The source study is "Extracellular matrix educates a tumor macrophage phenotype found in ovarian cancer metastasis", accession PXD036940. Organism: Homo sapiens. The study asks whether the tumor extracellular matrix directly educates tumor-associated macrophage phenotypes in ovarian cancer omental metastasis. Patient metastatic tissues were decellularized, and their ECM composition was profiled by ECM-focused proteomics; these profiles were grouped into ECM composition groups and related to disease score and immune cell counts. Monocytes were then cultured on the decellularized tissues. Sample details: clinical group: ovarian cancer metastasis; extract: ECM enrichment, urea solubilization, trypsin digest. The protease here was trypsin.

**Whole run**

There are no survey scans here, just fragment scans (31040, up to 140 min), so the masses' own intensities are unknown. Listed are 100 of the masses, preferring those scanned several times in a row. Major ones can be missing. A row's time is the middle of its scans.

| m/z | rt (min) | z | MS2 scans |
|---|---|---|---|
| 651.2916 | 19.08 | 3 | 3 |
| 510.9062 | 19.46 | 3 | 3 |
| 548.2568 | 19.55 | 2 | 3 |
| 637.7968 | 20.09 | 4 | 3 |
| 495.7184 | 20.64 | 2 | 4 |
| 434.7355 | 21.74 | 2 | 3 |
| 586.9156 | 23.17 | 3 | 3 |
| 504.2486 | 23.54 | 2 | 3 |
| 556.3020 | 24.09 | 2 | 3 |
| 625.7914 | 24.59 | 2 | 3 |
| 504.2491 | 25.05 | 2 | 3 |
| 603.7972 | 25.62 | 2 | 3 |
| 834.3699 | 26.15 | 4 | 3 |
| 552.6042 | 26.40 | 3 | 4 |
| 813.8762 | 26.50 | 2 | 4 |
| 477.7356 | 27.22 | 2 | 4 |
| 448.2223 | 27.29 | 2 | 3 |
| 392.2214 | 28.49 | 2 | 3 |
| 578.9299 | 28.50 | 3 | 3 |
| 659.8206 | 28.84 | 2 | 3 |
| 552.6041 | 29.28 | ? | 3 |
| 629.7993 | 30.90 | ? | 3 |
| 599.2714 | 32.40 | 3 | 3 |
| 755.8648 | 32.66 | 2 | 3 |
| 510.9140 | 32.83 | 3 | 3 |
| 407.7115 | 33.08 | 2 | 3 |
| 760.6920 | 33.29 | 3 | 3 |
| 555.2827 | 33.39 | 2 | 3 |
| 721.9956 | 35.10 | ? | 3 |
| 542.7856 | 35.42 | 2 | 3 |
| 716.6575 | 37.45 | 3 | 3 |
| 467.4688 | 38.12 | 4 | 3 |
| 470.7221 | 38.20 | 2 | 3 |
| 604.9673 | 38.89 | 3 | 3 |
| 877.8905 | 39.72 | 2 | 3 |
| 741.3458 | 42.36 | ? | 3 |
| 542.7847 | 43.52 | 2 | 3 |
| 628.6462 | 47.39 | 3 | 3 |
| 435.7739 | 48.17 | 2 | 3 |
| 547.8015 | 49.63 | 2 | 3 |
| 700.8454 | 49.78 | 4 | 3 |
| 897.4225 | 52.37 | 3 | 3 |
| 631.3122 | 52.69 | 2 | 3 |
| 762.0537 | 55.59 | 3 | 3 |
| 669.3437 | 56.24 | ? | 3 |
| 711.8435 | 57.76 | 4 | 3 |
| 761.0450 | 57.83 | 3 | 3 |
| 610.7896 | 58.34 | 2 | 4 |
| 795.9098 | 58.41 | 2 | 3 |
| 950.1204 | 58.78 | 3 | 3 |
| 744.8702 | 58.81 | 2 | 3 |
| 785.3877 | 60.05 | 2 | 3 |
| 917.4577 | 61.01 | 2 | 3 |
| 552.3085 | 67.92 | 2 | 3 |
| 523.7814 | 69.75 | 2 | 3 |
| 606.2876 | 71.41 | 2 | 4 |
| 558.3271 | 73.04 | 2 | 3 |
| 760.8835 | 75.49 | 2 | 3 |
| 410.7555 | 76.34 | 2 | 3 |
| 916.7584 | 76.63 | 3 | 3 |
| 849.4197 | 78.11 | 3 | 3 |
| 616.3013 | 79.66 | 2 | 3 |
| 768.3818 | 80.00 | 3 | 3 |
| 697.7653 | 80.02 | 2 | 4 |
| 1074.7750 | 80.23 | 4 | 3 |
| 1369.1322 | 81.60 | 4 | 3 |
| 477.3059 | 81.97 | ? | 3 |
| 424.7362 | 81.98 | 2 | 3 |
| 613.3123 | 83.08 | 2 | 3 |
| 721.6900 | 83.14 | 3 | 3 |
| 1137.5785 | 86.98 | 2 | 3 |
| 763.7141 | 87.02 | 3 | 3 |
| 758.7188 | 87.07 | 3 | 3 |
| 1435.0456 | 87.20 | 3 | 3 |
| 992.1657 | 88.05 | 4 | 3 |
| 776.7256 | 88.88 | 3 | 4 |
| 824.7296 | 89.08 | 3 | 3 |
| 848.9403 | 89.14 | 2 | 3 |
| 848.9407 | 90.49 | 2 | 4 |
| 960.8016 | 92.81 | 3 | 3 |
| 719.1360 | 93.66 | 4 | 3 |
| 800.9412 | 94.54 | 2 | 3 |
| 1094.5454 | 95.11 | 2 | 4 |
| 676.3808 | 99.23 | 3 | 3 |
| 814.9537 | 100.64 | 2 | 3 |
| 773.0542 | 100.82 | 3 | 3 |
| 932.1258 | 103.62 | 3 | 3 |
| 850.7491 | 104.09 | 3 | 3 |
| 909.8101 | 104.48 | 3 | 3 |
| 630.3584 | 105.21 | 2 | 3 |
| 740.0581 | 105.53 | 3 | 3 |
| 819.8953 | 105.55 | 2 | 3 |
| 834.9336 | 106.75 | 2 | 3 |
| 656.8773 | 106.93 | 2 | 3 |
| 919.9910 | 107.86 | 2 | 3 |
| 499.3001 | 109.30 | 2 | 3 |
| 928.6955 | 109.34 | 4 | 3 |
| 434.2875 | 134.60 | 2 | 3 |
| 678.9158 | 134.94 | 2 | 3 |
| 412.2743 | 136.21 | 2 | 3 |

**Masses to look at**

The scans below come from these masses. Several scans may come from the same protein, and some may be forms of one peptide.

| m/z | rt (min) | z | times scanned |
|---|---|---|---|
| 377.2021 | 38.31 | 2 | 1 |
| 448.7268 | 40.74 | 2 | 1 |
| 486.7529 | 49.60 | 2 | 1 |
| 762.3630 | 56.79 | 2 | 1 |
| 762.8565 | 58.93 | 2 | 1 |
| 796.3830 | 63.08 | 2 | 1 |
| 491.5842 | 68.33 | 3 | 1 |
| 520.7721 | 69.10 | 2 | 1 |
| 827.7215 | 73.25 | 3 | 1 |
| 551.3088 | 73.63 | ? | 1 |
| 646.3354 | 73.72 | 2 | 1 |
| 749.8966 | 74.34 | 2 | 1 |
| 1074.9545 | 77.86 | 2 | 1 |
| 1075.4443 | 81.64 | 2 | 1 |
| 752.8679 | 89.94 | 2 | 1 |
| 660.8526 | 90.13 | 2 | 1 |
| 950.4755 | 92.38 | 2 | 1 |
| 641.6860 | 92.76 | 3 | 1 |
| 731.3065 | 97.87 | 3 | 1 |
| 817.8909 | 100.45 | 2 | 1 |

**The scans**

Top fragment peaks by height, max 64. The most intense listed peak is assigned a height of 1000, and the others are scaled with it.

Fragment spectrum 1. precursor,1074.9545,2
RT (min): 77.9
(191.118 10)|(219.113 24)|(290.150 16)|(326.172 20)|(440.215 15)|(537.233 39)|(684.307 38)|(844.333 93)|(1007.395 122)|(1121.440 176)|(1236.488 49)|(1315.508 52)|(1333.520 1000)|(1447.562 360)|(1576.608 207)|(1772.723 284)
What it could be:
  AFASPVENPDNYC(+57.02)FC(+57.02)TEK (99%)
Source protein: Platelet glycoprotein 4 (CD36, P16671)
Marked peaks:
- y10, 1333.520
- y11, 1447.562
- y12, 1576.608
- y8, 1121.440
- y7, 1007.395
- y6, 844.333
- y10-H2O, 1315.508
- y4, 537.233
- y5, 684.307
- b2, 219.113
- internal-PVE, 326.172
- b3, 290.150
- internal-PVEN, 440.215
- a2, 191.118

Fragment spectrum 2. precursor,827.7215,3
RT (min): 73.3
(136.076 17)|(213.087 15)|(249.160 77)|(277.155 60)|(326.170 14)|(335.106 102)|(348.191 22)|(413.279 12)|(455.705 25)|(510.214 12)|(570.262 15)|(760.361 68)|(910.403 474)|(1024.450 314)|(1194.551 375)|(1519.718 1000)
What it could be:
  LYASPDVSEPIDGLNPNEEEHR (90%)
Source protein: Platelet glycoprotein 4 (CD36, P16671)
Marked peaks:
- y13, 1519.718
- y7, 910.403
- y10, 1194.551
- y8, 1024.450
- a2, 249.160
- y13++, 760.361
- b2, 277.155
- y7++, 455.705
- b3, 348.191
- Imm-Y, 136.076
- internal-PD, 213.087
- y4, 570.262
- internal-PID, 326.170

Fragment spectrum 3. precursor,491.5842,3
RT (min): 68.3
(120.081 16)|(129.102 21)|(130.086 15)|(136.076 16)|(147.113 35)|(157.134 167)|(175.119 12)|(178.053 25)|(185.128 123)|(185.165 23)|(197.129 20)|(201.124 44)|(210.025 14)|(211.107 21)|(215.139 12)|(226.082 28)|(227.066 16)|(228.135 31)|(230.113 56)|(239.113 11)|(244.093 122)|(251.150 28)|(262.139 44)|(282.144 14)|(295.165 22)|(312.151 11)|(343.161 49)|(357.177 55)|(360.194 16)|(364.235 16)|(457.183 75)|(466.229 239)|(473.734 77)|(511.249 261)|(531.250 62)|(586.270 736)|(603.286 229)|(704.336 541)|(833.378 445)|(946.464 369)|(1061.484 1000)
What it could be:
  ALVQDLETHGFDK (99%)
Source protein: Coiled-coil domain-containing protein 90B, mitochondrial (CCDC90B, Q9GZT6)
Marked peaks:
- y9, 1061.484
- y6, 704.336
- y7, 833.378
- y8, 946.464
- y4, 466.229
- y5, 603.286
- a2, 157.134
- b2, 185.128
- internal-QD, 244.093
- y8++, 473.734
- internal-HGFD, 457.183
- y9++, 531.250
- internal-QDL, 357.177
- internal-VQD, 343.161
- y2, 262.139
- y1, 147.113
- internal-VQ, 228.135
- y1-H2O, 129.102
- Imm-F, 120.081
- y1-NH3, 130.086
- internal-TH, 239.113

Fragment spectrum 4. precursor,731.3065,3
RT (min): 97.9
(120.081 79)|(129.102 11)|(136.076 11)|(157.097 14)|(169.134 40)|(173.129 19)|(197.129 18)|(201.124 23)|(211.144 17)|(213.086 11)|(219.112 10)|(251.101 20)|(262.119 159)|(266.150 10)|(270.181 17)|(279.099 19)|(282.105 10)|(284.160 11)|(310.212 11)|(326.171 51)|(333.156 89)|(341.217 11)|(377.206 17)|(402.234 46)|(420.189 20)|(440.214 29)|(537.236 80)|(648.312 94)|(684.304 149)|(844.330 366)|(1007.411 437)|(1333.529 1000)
Relative to scan 1, this peptide measures about 43.00 Da heavier. Shared peaks include that scan's y4, y5, y6, y7 and y10. Shifted by that mass: that scan's b2 to 262.119, b3 to 333.156.
What it could be:
  (+43.01)-AFASPVENPDNYC(+57.02)FC(+57.02)TEK (80%)
Source protein: Platelet glycoprotein 4 (CD36, P16671), if the peptide is right
Marked peaks:
- y10, 1333.529
- y7, 1007.411
- y6, 844.330
- b2, 262.119
- y5, 684.304
- b3, 333.156
- y4, 537.236
- Imm-F, 120.081
- internal-PVE, 326.171
- internal-PV-CO, 169.134
- internal-PVEN, 440.214
- b4, 420.189
- internal-PV, 197.129
- y3, 377.206
- internal-SPV, 284.160
- internal-PD, 213.086
- Imm-Y, 136.076
- y1-H2O, 129.102
- internal-FA, 219.112
- internal-SPV-H2O, 266.150

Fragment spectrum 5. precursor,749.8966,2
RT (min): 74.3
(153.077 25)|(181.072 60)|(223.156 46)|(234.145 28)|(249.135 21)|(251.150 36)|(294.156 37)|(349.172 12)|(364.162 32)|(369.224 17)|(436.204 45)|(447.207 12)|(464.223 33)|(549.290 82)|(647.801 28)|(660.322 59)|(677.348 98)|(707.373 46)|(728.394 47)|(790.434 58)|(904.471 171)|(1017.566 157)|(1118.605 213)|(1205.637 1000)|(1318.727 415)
What it could be:
  (+43.01)-HISTLNIQLSDSK (90%)
Source protein: Myosin-11 (MYH11, P35749)
Marked peaks:
- y11, 1205.637
- y12, 1318.727
- y10, 1118.605
- y8, 904.471
- y9, 1017.566
- y6, 677.348
- y5, 549.290
- b1, 181.072
- y6-NH3, 660.322
- y7, 790.434
- y4, 436.204
- b2, 294.156
- b4-H2O, 464.223
- y2, 234.145
- a1, 153.077
- y3, 349.172

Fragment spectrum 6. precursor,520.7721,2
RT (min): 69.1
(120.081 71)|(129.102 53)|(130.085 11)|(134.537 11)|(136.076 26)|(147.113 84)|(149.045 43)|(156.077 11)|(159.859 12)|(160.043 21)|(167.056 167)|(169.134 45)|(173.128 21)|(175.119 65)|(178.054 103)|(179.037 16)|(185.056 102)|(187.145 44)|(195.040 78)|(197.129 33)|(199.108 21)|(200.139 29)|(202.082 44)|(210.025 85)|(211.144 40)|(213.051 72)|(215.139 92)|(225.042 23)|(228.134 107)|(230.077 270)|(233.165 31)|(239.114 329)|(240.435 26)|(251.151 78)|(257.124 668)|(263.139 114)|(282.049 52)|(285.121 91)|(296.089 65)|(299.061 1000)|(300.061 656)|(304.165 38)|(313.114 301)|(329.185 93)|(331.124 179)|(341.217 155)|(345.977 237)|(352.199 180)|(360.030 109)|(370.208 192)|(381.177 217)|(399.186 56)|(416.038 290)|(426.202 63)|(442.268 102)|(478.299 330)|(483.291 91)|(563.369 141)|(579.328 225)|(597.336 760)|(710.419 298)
What it could be:
  DNTINLIHT (99%)
Source protein: Actin-related protein 2/3 complex subunit 2 (ARPC2, O15144)
Marked peaks:
- y5, 597.336
- y2, 257.124
- y2-H2O, 239.114
- b3-H2O, 313.114
- y6, 710.419
- b2, 230.077
- y5-H2O, 579.328
- y3, 370.208
- y3-H2O, 352.199
- b3, 331.124
- internal-INL, 341.217
- internal-IN, 228.134
- internal-TINL, 442.268
- internal-TI, 215.139
- y4, 483.291
- internal-IH, 251.151
- b2-NH3, 213.051
- b4-H2O, 426.202
- a2, 202.082
- internal-TI-CO, 187.145
- internal-TI-H2O, 197.129
- internal-IN-CO, 200.139

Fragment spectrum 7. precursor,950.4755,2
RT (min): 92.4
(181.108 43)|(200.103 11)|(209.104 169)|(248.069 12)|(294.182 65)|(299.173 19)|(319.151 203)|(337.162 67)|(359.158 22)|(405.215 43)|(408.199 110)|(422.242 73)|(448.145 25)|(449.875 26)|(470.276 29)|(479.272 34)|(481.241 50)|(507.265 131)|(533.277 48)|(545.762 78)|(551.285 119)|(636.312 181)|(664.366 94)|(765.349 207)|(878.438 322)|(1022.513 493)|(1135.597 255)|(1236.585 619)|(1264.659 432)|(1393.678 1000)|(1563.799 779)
What it could be:
  HAQAVEELTEQLEQFK (99%)
Source protein: Myosin-11 (MYH11, P35749)
Marked peaks:
- y11, 1393.678
- y13, 1563.799
- b11, 1236.585
- y8, 1022.513
- y10, 1264.659
- b8, 878.438
- y9, 1135.597
- b7, 765.349
- b3-H2O, 319.151
- b6, 636.312
- b2, 209.104
- b5, 507.265
- y4, 551.285
- b4, 408.199
- y5, 664.366
- b10-H2O++, 545.762
- y3, 422.242
- b3, 337.162
- y2, 294.182
- b9-H2O++, 481.241
- y4-H2O, 533.277
- y3-NH3, 405.215
- a2, 181.108
- a5, 479.272
- internal-TEQ, 359.158
- internal-QAV, 299.173
- internal-AQ, 200.103

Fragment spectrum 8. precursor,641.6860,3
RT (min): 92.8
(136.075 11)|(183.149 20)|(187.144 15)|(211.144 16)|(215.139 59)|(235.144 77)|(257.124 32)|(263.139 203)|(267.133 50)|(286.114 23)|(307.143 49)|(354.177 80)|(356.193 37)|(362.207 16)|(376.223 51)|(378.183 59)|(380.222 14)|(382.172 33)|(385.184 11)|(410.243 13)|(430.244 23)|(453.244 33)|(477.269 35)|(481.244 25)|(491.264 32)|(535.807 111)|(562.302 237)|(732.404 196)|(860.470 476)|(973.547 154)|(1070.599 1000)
What it could be:
  GGNGIVGAQVPLGAGIALAC(+57.02)K (90%)
Source protein: Pyruvate dehydrogenase E1 component subunit alpha, somatic form, mitochondrial (PDHA1, P08559)
Marked peaks:
- y11, 1070.599
- y9, 860.470
- y5, 562.302
- y7, 732.404
- y10, 973.547
- y11++, 535.807
- y3, 378.183
- y2, 307.143
- internal-VGAQ, 356.193
- b5-NH3, 382.172
- y4, 491.264
- internal-GAQ, 257.124
- b6-NH3, 481.244
- b4, 286.114
- internal-PL-CO, 183.149
- internal-PL, 211.144

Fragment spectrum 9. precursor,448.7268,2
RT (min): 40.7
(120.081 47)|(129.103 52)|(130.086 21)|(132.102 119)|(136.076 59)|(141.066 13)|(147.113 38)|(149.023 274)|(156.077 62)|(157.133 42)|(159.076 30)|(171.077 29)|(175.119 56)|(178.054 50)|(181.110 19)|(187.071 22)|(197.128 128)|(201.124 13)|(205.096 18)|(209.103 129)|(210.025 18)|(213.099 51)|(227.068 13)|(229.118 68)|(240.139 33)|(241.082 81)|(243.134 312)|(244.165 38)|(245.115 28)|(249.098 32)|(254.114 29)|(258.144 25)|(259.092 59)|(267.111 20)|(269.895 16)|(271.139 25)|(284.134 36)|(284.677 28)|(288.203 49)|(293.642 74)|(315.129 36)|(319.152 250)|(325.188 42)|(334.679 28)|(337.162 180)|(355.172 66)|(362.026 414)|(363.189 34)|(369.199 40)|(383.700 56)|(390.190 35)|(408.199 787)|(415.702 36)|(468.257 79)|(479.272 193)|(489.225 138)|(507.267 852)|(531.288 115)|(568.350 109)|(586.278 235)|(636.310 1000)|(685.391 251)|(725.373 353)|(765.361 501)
Compared with scan 7, the neutral mass is about 1003.50 Da lighter. Recurring here: scan 7's b2, b3, b4, b5 and b6. Shifted by that mass: that scan's y9 to 132.102 (y1 here), y11 to 390.190 (y3 here).
What it could be:
  HAQAVEEL (98%)
Source protein: Myosin-11 (MYH11, P35749)
Marked peaks:
- b6, 636.310
- b5, 507.267
- b4, 408.199
- y2-H2O, 243.134
- b3-H2O, 319.152
- a5, 479.272
- b3, 337.162
- b2, 209.103
- y1, 132.102
- internal-EE-H2O, 241.082
- internal-VE, 229.118
- internal-EE, 259.092
- y3, 390.190
- internal-AQA, 271.139
- a2, 181.110
- internal-VE-CO, 201.124

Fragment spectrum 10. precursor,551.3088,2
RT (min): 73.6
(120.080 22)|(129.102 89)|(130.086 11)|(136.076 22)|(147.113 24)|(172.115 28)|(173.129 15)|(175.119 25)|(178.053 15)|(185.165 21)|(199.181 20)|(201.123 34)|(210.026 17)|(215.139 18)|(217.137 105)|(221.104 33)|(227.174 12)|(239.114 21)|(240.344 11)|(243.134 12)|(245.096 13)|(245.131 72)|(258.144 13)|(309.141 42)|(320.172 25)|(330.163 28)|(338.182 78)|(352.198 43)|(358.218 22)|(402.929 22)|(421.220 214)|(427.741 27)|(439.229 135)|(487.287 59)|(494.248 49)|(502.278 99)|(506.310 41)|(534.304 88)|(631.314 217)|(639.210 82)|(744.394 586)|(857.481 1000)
What it could be:
  MILLEVNNR (98%)
Source protein: Actin-related protein 2/3 complex subunit 2 (ARPC2, O15144)
Marked peaks:
- y7, 857.481
- y6, 744.394
- y5, 631.314
- a2, 217.137
- y4, 502.278
- b2, 245.131
- y1, 175.119
- b3, 358.218
- internal-IL-CO, 199.181
- internal-LE-CO, 215.139
- internal-IL, 227.174
- internal-LE, 243.134

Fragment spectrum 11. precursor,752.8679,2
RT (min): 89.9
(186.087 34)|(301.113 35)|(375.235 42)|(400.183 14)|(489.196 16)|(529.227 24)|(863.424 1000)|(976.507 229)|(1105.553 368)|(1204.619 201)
What it could be:
  NADVEIPEFDLSR (99%)
Source protein: Prostacyclin synthase (PTGIS, Q16647)
Marked peaks:
- y7, 863.424
- y9, 1105.553
- y8, 976.507
- y10, 1204.619
- y3, 375.235
- b3, 301.113
- b2, 186.087
- b5, 529.227
- internal-PEFD, 489.196
- b4, 400.183

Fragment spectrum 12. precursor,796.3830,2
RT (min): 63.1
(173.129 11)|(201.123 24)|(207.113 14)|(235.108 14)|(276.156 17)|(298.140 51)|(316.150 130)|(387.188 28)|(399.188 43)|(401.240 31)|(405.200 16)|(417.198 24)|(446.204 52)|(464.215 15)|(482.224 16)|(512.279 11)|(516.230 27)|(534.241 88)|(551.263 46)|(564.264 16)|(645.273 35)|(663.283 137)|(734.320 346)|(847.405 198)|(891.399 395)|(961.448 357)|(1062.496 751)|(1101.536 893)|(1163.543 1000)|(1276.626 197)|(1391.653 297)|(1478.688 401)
What it could be:
  ISDLTTNLAEEEEK (90%)
Source protein: Myosin-11 (MYH11, P35749)
Marked peaks:
- y10, 1163.543
- y9, 1062.496
- y13, 1478.688
- y8, 961.448
- y6, 734.320
- y12, 1391.653
- y7, 847.405
- y11, 1276.626
- y5, 663.283
- b3, 316.150
- y4, 534.241
- b3-H2O, 298.140
- y5-H2O, 645.273
- y3-H2O, 387.188
- y4-H2O, 516.230
- internal-SDLT, 417.198
- b2, 201.123
- y2, 276.156
- y3, 405.200
- a2, 173.129

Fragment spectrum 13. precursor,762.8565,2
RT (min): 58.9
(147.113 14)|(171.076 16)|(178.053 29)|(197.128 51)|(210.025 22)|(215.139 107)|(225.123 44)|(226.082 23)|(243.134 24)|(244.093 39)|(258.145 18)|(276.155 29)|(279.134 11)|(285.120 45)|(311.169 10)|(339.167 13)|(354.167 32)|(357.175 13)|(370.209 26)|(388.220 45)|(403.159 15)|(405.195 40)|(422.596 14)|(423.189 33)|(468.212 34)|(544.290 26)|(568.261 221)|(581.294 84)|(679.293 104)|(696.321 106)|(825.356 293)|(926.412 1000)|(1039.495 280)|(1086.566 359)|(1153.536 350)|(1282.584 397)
What it could be:
  EIENLTQ(+0.98)QYEEK (98%)
Source protein: Myosin-11 (MYH11, P35749)
Marked peaks:
- y7, 926.412
- y10, 1282.584
- y9, 1153.536
- y6, 825.356
- y8, 1039.495
- y4, 568.261
- a2, 215.139
- y5, 696.321
- y5-NH3, 679.293
- b5-H2O, 581.294
- b2-H2O, 225.123
- y3, 405.195
- internal-EN, 244.093
- b4-H2O, 468.212
- b3-H2O, 354.167
- y2, 276.155
- b2, 243.134
- internal-EN-H2O, 226.082
- y2-H2O, 258.145
- y1, 147.113
- internal-IEN-H2O, 339.167
- internal-IEN, 357.175

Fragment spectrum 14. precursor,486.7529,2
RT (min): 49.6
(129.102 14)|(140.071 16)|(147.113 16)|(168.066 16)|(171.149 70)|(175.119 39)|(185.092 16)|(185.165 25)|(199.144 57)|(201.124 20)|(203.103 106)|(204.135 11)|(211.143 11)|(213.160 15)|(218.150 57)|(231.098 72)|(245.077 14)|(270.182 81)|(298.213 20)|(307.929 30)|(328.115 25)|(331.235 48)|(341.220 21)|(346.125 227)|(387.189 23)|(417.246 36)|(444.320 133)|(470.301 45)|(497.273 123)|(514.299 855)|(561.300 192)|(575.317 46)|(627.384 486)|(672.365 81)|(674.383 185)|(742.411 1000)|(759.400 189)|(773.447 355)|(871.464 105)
What it could be:
  TEDIPLER (99%)
Source protein: Collagen alpha-1(XV) chain (COL15A1, P39059)
Marked peaks:
- y6, 742.411
- y4, 514.299
- y5, 627.384
- b3, 346.125
- y4-NH3, 497.273
- a2, 203.103
- b2, 231.098
- y1, 175.119
- y3, 417.246
- b3-H2O, 328.115
- internal-ED, 245.077
- internal-IP, 211.143

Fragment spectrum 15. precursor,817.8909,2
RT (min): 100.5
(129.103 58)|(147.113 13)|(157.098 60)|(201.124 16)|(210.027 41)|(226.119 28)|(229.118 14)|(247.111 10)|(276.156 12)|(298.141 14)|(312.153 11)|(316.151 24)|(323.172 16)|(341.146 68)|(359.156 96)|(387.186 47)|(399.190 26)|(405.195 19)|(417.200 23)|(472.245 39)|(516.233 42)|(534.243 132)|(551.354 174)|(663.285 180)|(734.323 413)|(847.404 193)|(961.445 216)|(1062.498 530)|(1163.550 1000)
Compared with scan 12, this peptide measures about 43.02 Da heavier. Shared peaks include scan 12's y3, y4, y5, y6, y7, y8, y9 and y10.
What it could be:
  (+43.01)-ISDLTTNLAEEEEK (85%)
Source protein: Myosin-11 (MYH11, P35749)
Marked peaks:
- y10, 1163.550
- y9, 1062.498
- y6, 734.323
- y8, 961.445
- y7, 847.404
- y5, 663.285
- y4, 534.243
- b3, 359.156
- b3-H2O, 341.146
- b1, 157.098
- a1, 129.103
- y3-H2O, 387.186
- y4-H2O, 516.233
- b4, 472.245
- b2-H2O, 226.119
- internal-SDL, 316.151
- internal-SDLT, 417.200
- y3, 405.195
- internal-DL-CO, 201.124
- internal-SDL-H2O, 298.141
- internal-DL, 229.118
- y1, 147.113
- y2, 276.156

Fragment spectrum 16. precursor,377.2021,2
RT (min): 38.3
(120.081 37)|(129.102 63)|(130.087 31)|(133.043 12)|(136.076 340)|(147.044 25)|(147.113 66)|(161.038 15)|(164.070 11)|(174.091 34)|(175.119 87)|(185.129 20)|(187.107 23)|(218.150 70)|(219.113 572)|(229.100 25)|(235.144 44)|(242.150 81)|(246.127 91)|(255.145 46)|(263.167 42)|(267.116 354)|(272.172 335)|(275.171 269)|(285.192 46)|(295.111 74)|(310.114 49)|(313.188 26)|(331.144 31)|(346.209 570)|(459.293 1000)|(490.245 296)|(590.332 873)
What it could be:
  YMIAGAK (99%)
Source protein: Myosin-11 (MYH11, P35749)
Marked peaks:
- y5, 459.293
- y6, 590.332
- y4, 346.209
- a2, 267.116
- Imm-Y, 136.076
- y3, 275.171
- internal-IAG, 242.150
- b2, 295.111
- y2, 218.150
- y1, 147.113
- y1-H2O, 129.102
- y1-NH3, 130.087
- internal-IAGA, 313.188
- internal-IA, 185.129

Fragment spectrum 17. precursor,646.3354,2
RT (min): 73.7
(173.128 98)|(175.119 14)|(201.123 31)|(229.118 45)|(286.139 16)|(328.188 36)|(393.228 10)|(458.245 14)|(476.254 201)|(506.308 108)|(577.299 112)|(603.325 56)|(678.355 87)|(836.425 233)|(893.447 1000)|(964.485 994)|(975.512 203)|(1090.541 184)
What it could be:
  LDVAGGTGDIAFR (99%)
Source protein: 2-methoxy-6-polyprenyl-1,4-benzoquinol methylase, mitochondrial (COQ5, Q5HYK3)
Marked peaks:
- y9, 893.447
- y10, 964.485
- y8, 836.425
- y4, 506.308
- y6, 678.355
- y5-H2O, 603.325
- b2, 229.118
- b3, 328.188
- a2, 201.123
- internal-DVA, 286.139
- y1, 175.119
- y3, 393.228

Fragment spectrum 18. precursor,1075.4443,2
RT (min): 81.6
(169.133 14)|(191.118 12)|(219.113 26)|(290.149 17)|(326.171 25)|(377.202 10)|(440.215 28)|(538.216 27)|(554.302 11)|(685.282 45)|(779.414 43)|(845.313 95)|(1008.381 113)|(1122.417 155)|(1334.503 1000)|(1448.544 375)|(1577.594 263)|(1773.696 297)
What it could be: no reliable match

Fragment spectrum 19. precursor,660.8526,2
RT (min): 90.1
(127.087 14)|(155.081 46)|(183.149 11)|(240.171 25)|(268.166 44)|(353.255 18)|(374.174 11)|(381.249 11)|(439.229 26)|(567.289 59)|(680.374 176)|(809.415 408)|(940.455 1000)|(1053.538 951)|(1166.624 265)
What it could be:
  GPILMELQTYR (99%)
Source protein: Pyruvate dehydrogenase E1 component subunit alpha, somatic form, mitochondrial (PDHA1, P08559) (or a close relative)
Marked peaks:
- y7, 940.455
- y8, 1053.538
- y6, 809.415
- y9, 1166.624
- y5, 680.374
- y4, 567.289
- b2, 155.081
- b3, 268.166
- y3, 439.229
- a3, 240.171
- a4, 353.255
- a2, 127.087
- b4, 381.249
- internal-LME, 374.174

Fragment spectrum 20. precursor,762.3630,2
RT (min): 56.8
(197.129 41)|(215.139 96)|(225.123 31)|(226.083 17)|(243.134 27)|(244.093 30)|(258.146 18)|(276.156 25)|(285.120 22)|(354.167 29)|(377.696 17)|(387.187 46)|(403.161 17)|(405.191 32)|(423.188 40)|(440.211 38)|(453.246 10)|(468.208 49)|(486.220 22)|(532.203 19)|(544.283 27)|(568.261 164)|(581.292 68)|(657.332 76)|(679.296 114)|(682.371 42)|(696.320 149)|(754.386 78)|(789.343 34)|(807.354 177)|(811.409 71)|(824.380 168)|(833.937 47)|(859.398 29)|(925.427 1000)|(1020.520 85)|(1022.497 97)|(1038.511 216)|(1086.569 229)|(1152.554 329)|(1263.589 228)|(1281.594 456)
Relative to scan 13, the neutral mass is about 0.99 Da lighter. The peaks in common include that scan's b2, y2, y4 and y5. Moved by the same mass: scan 13's y6 to 824.380, y7 to 925.427, y8 to 1038.511, y9 to 1152.554, y10 to 1281.594.
What it could be:
  EIENLTQQYEEK (99%)
Source protein: Myosin-11 (MYH11, P35749)
Marked peaks:
- y7, 925.427
- y10, 1281.594
- y9, 1152.554
- y10-H2O, 1263.589
- y8, 1038.511
- y6-NH3, 807.354
- y6, 824.380
- y4, 568.261
- y5, 696.320
- y5-NH3, 679.296
- a2, 215.139
- b5-H2O, 581.292
- b4-H2O, 468.208
- y3-H2O, 387.187
- b2-H2O, 225.123
- internal-EN, 244.093
- b3-H2O, 354.167
- b2, 243.134
- y2, 276.156
- b4, 486.220
- y2-H2O, 258.146
- internal-EN-H2O, 226.083

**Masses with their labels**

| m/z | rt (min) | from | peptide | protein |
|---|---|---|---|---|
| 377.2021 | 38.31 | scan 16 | YMIAGAK | MYH11 |
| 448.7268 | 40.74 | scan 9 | HAQAVEEL | MYH11 |
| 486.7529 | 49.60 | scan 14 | TEDIPLER | COL15A1 |
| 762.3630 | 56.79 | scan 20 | EIENLTQQYEEK | MYH11 |
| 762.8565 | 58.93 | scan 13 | EIENLTQ(+0.98)QYEEK | MYH11 |
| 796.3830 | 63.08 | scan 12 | ISDLTTNLAEEEEK | MYH11 |
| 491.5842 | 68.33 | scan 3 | ALVQDLETHGFDK | CCDC90B |
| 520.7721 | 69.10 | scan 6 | DNTINLIHT | ARPC2 |
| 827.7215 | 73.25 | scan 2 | LYASPDVSEPIDGLNPNEEEHR | CD36 |
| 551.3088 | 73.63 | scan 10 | MILLEVNNR | ARPC2 |
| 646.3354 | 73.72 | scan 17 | LDVAGGTGDIAFR | COQ5 |
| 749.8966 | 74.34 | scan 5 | (+43.01)-HISTLNIQLSDSK | MYH11 |
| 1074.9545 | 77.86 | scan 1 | AFASPVENPDNYC(+57.02)FC(+57.02)TEK | CD36 |
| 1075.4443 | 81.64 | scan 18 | no label | - |
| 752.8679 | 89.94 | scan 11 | NADVEIPEFDLSR | PTGIS |
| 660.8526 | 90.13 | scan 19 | GPILMELQTYR | PDHA1 (or a close relative) |
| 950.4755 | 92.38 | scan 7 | HAQAVEELTEQLEQFK | MYH11 |
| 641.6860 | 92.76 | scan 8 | GGNGIVGAQVPLGAGIALAC(+57.02)K | PDHA1 |
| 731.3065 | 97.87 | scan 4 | (+43.01)-AFASPVENPDNYC(+57.02)FC(+57.02)TEK (uncertain) | CD36, if the peptide is right |
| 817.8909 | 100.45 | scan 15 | (+43.01)-ISDLTTNLAEEEEK | MYH11 |

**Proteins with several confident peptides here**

- Scans 1 and 2: 2 peptides of Platelet glycoprotein 4 (CD36, P16671). These scans cover residues 299-316 and 347-368 of its 472 residues. Scan 4 may belong here too.
- Scans 5, 7, 9, 12, 13, 15, 16 and 20: 6 peptides of Myosin-11 (MYH11, P35749). These scans cover residues 286-292, 1008-1021, 1201-1216, 1365-1377 and 1400-1411 of its 1972 residues.
- Scans 6 and 10: 2 peptides of Actin-related protein 2/3 complex subunit 2 (ARPC2, O15144). These scans cover residues 1-9 and 238-246 of its 300 residues.
- Scans 8 and 19: 2 peptides of Pyruvate dehydrogenase E1 component subunit alpha, somatic form, mitochondrial (PDHA1, P08559). These scans cover residues 162-182 and 278-288 of its 390 residues. 1 of the peptides could also come from a close relative.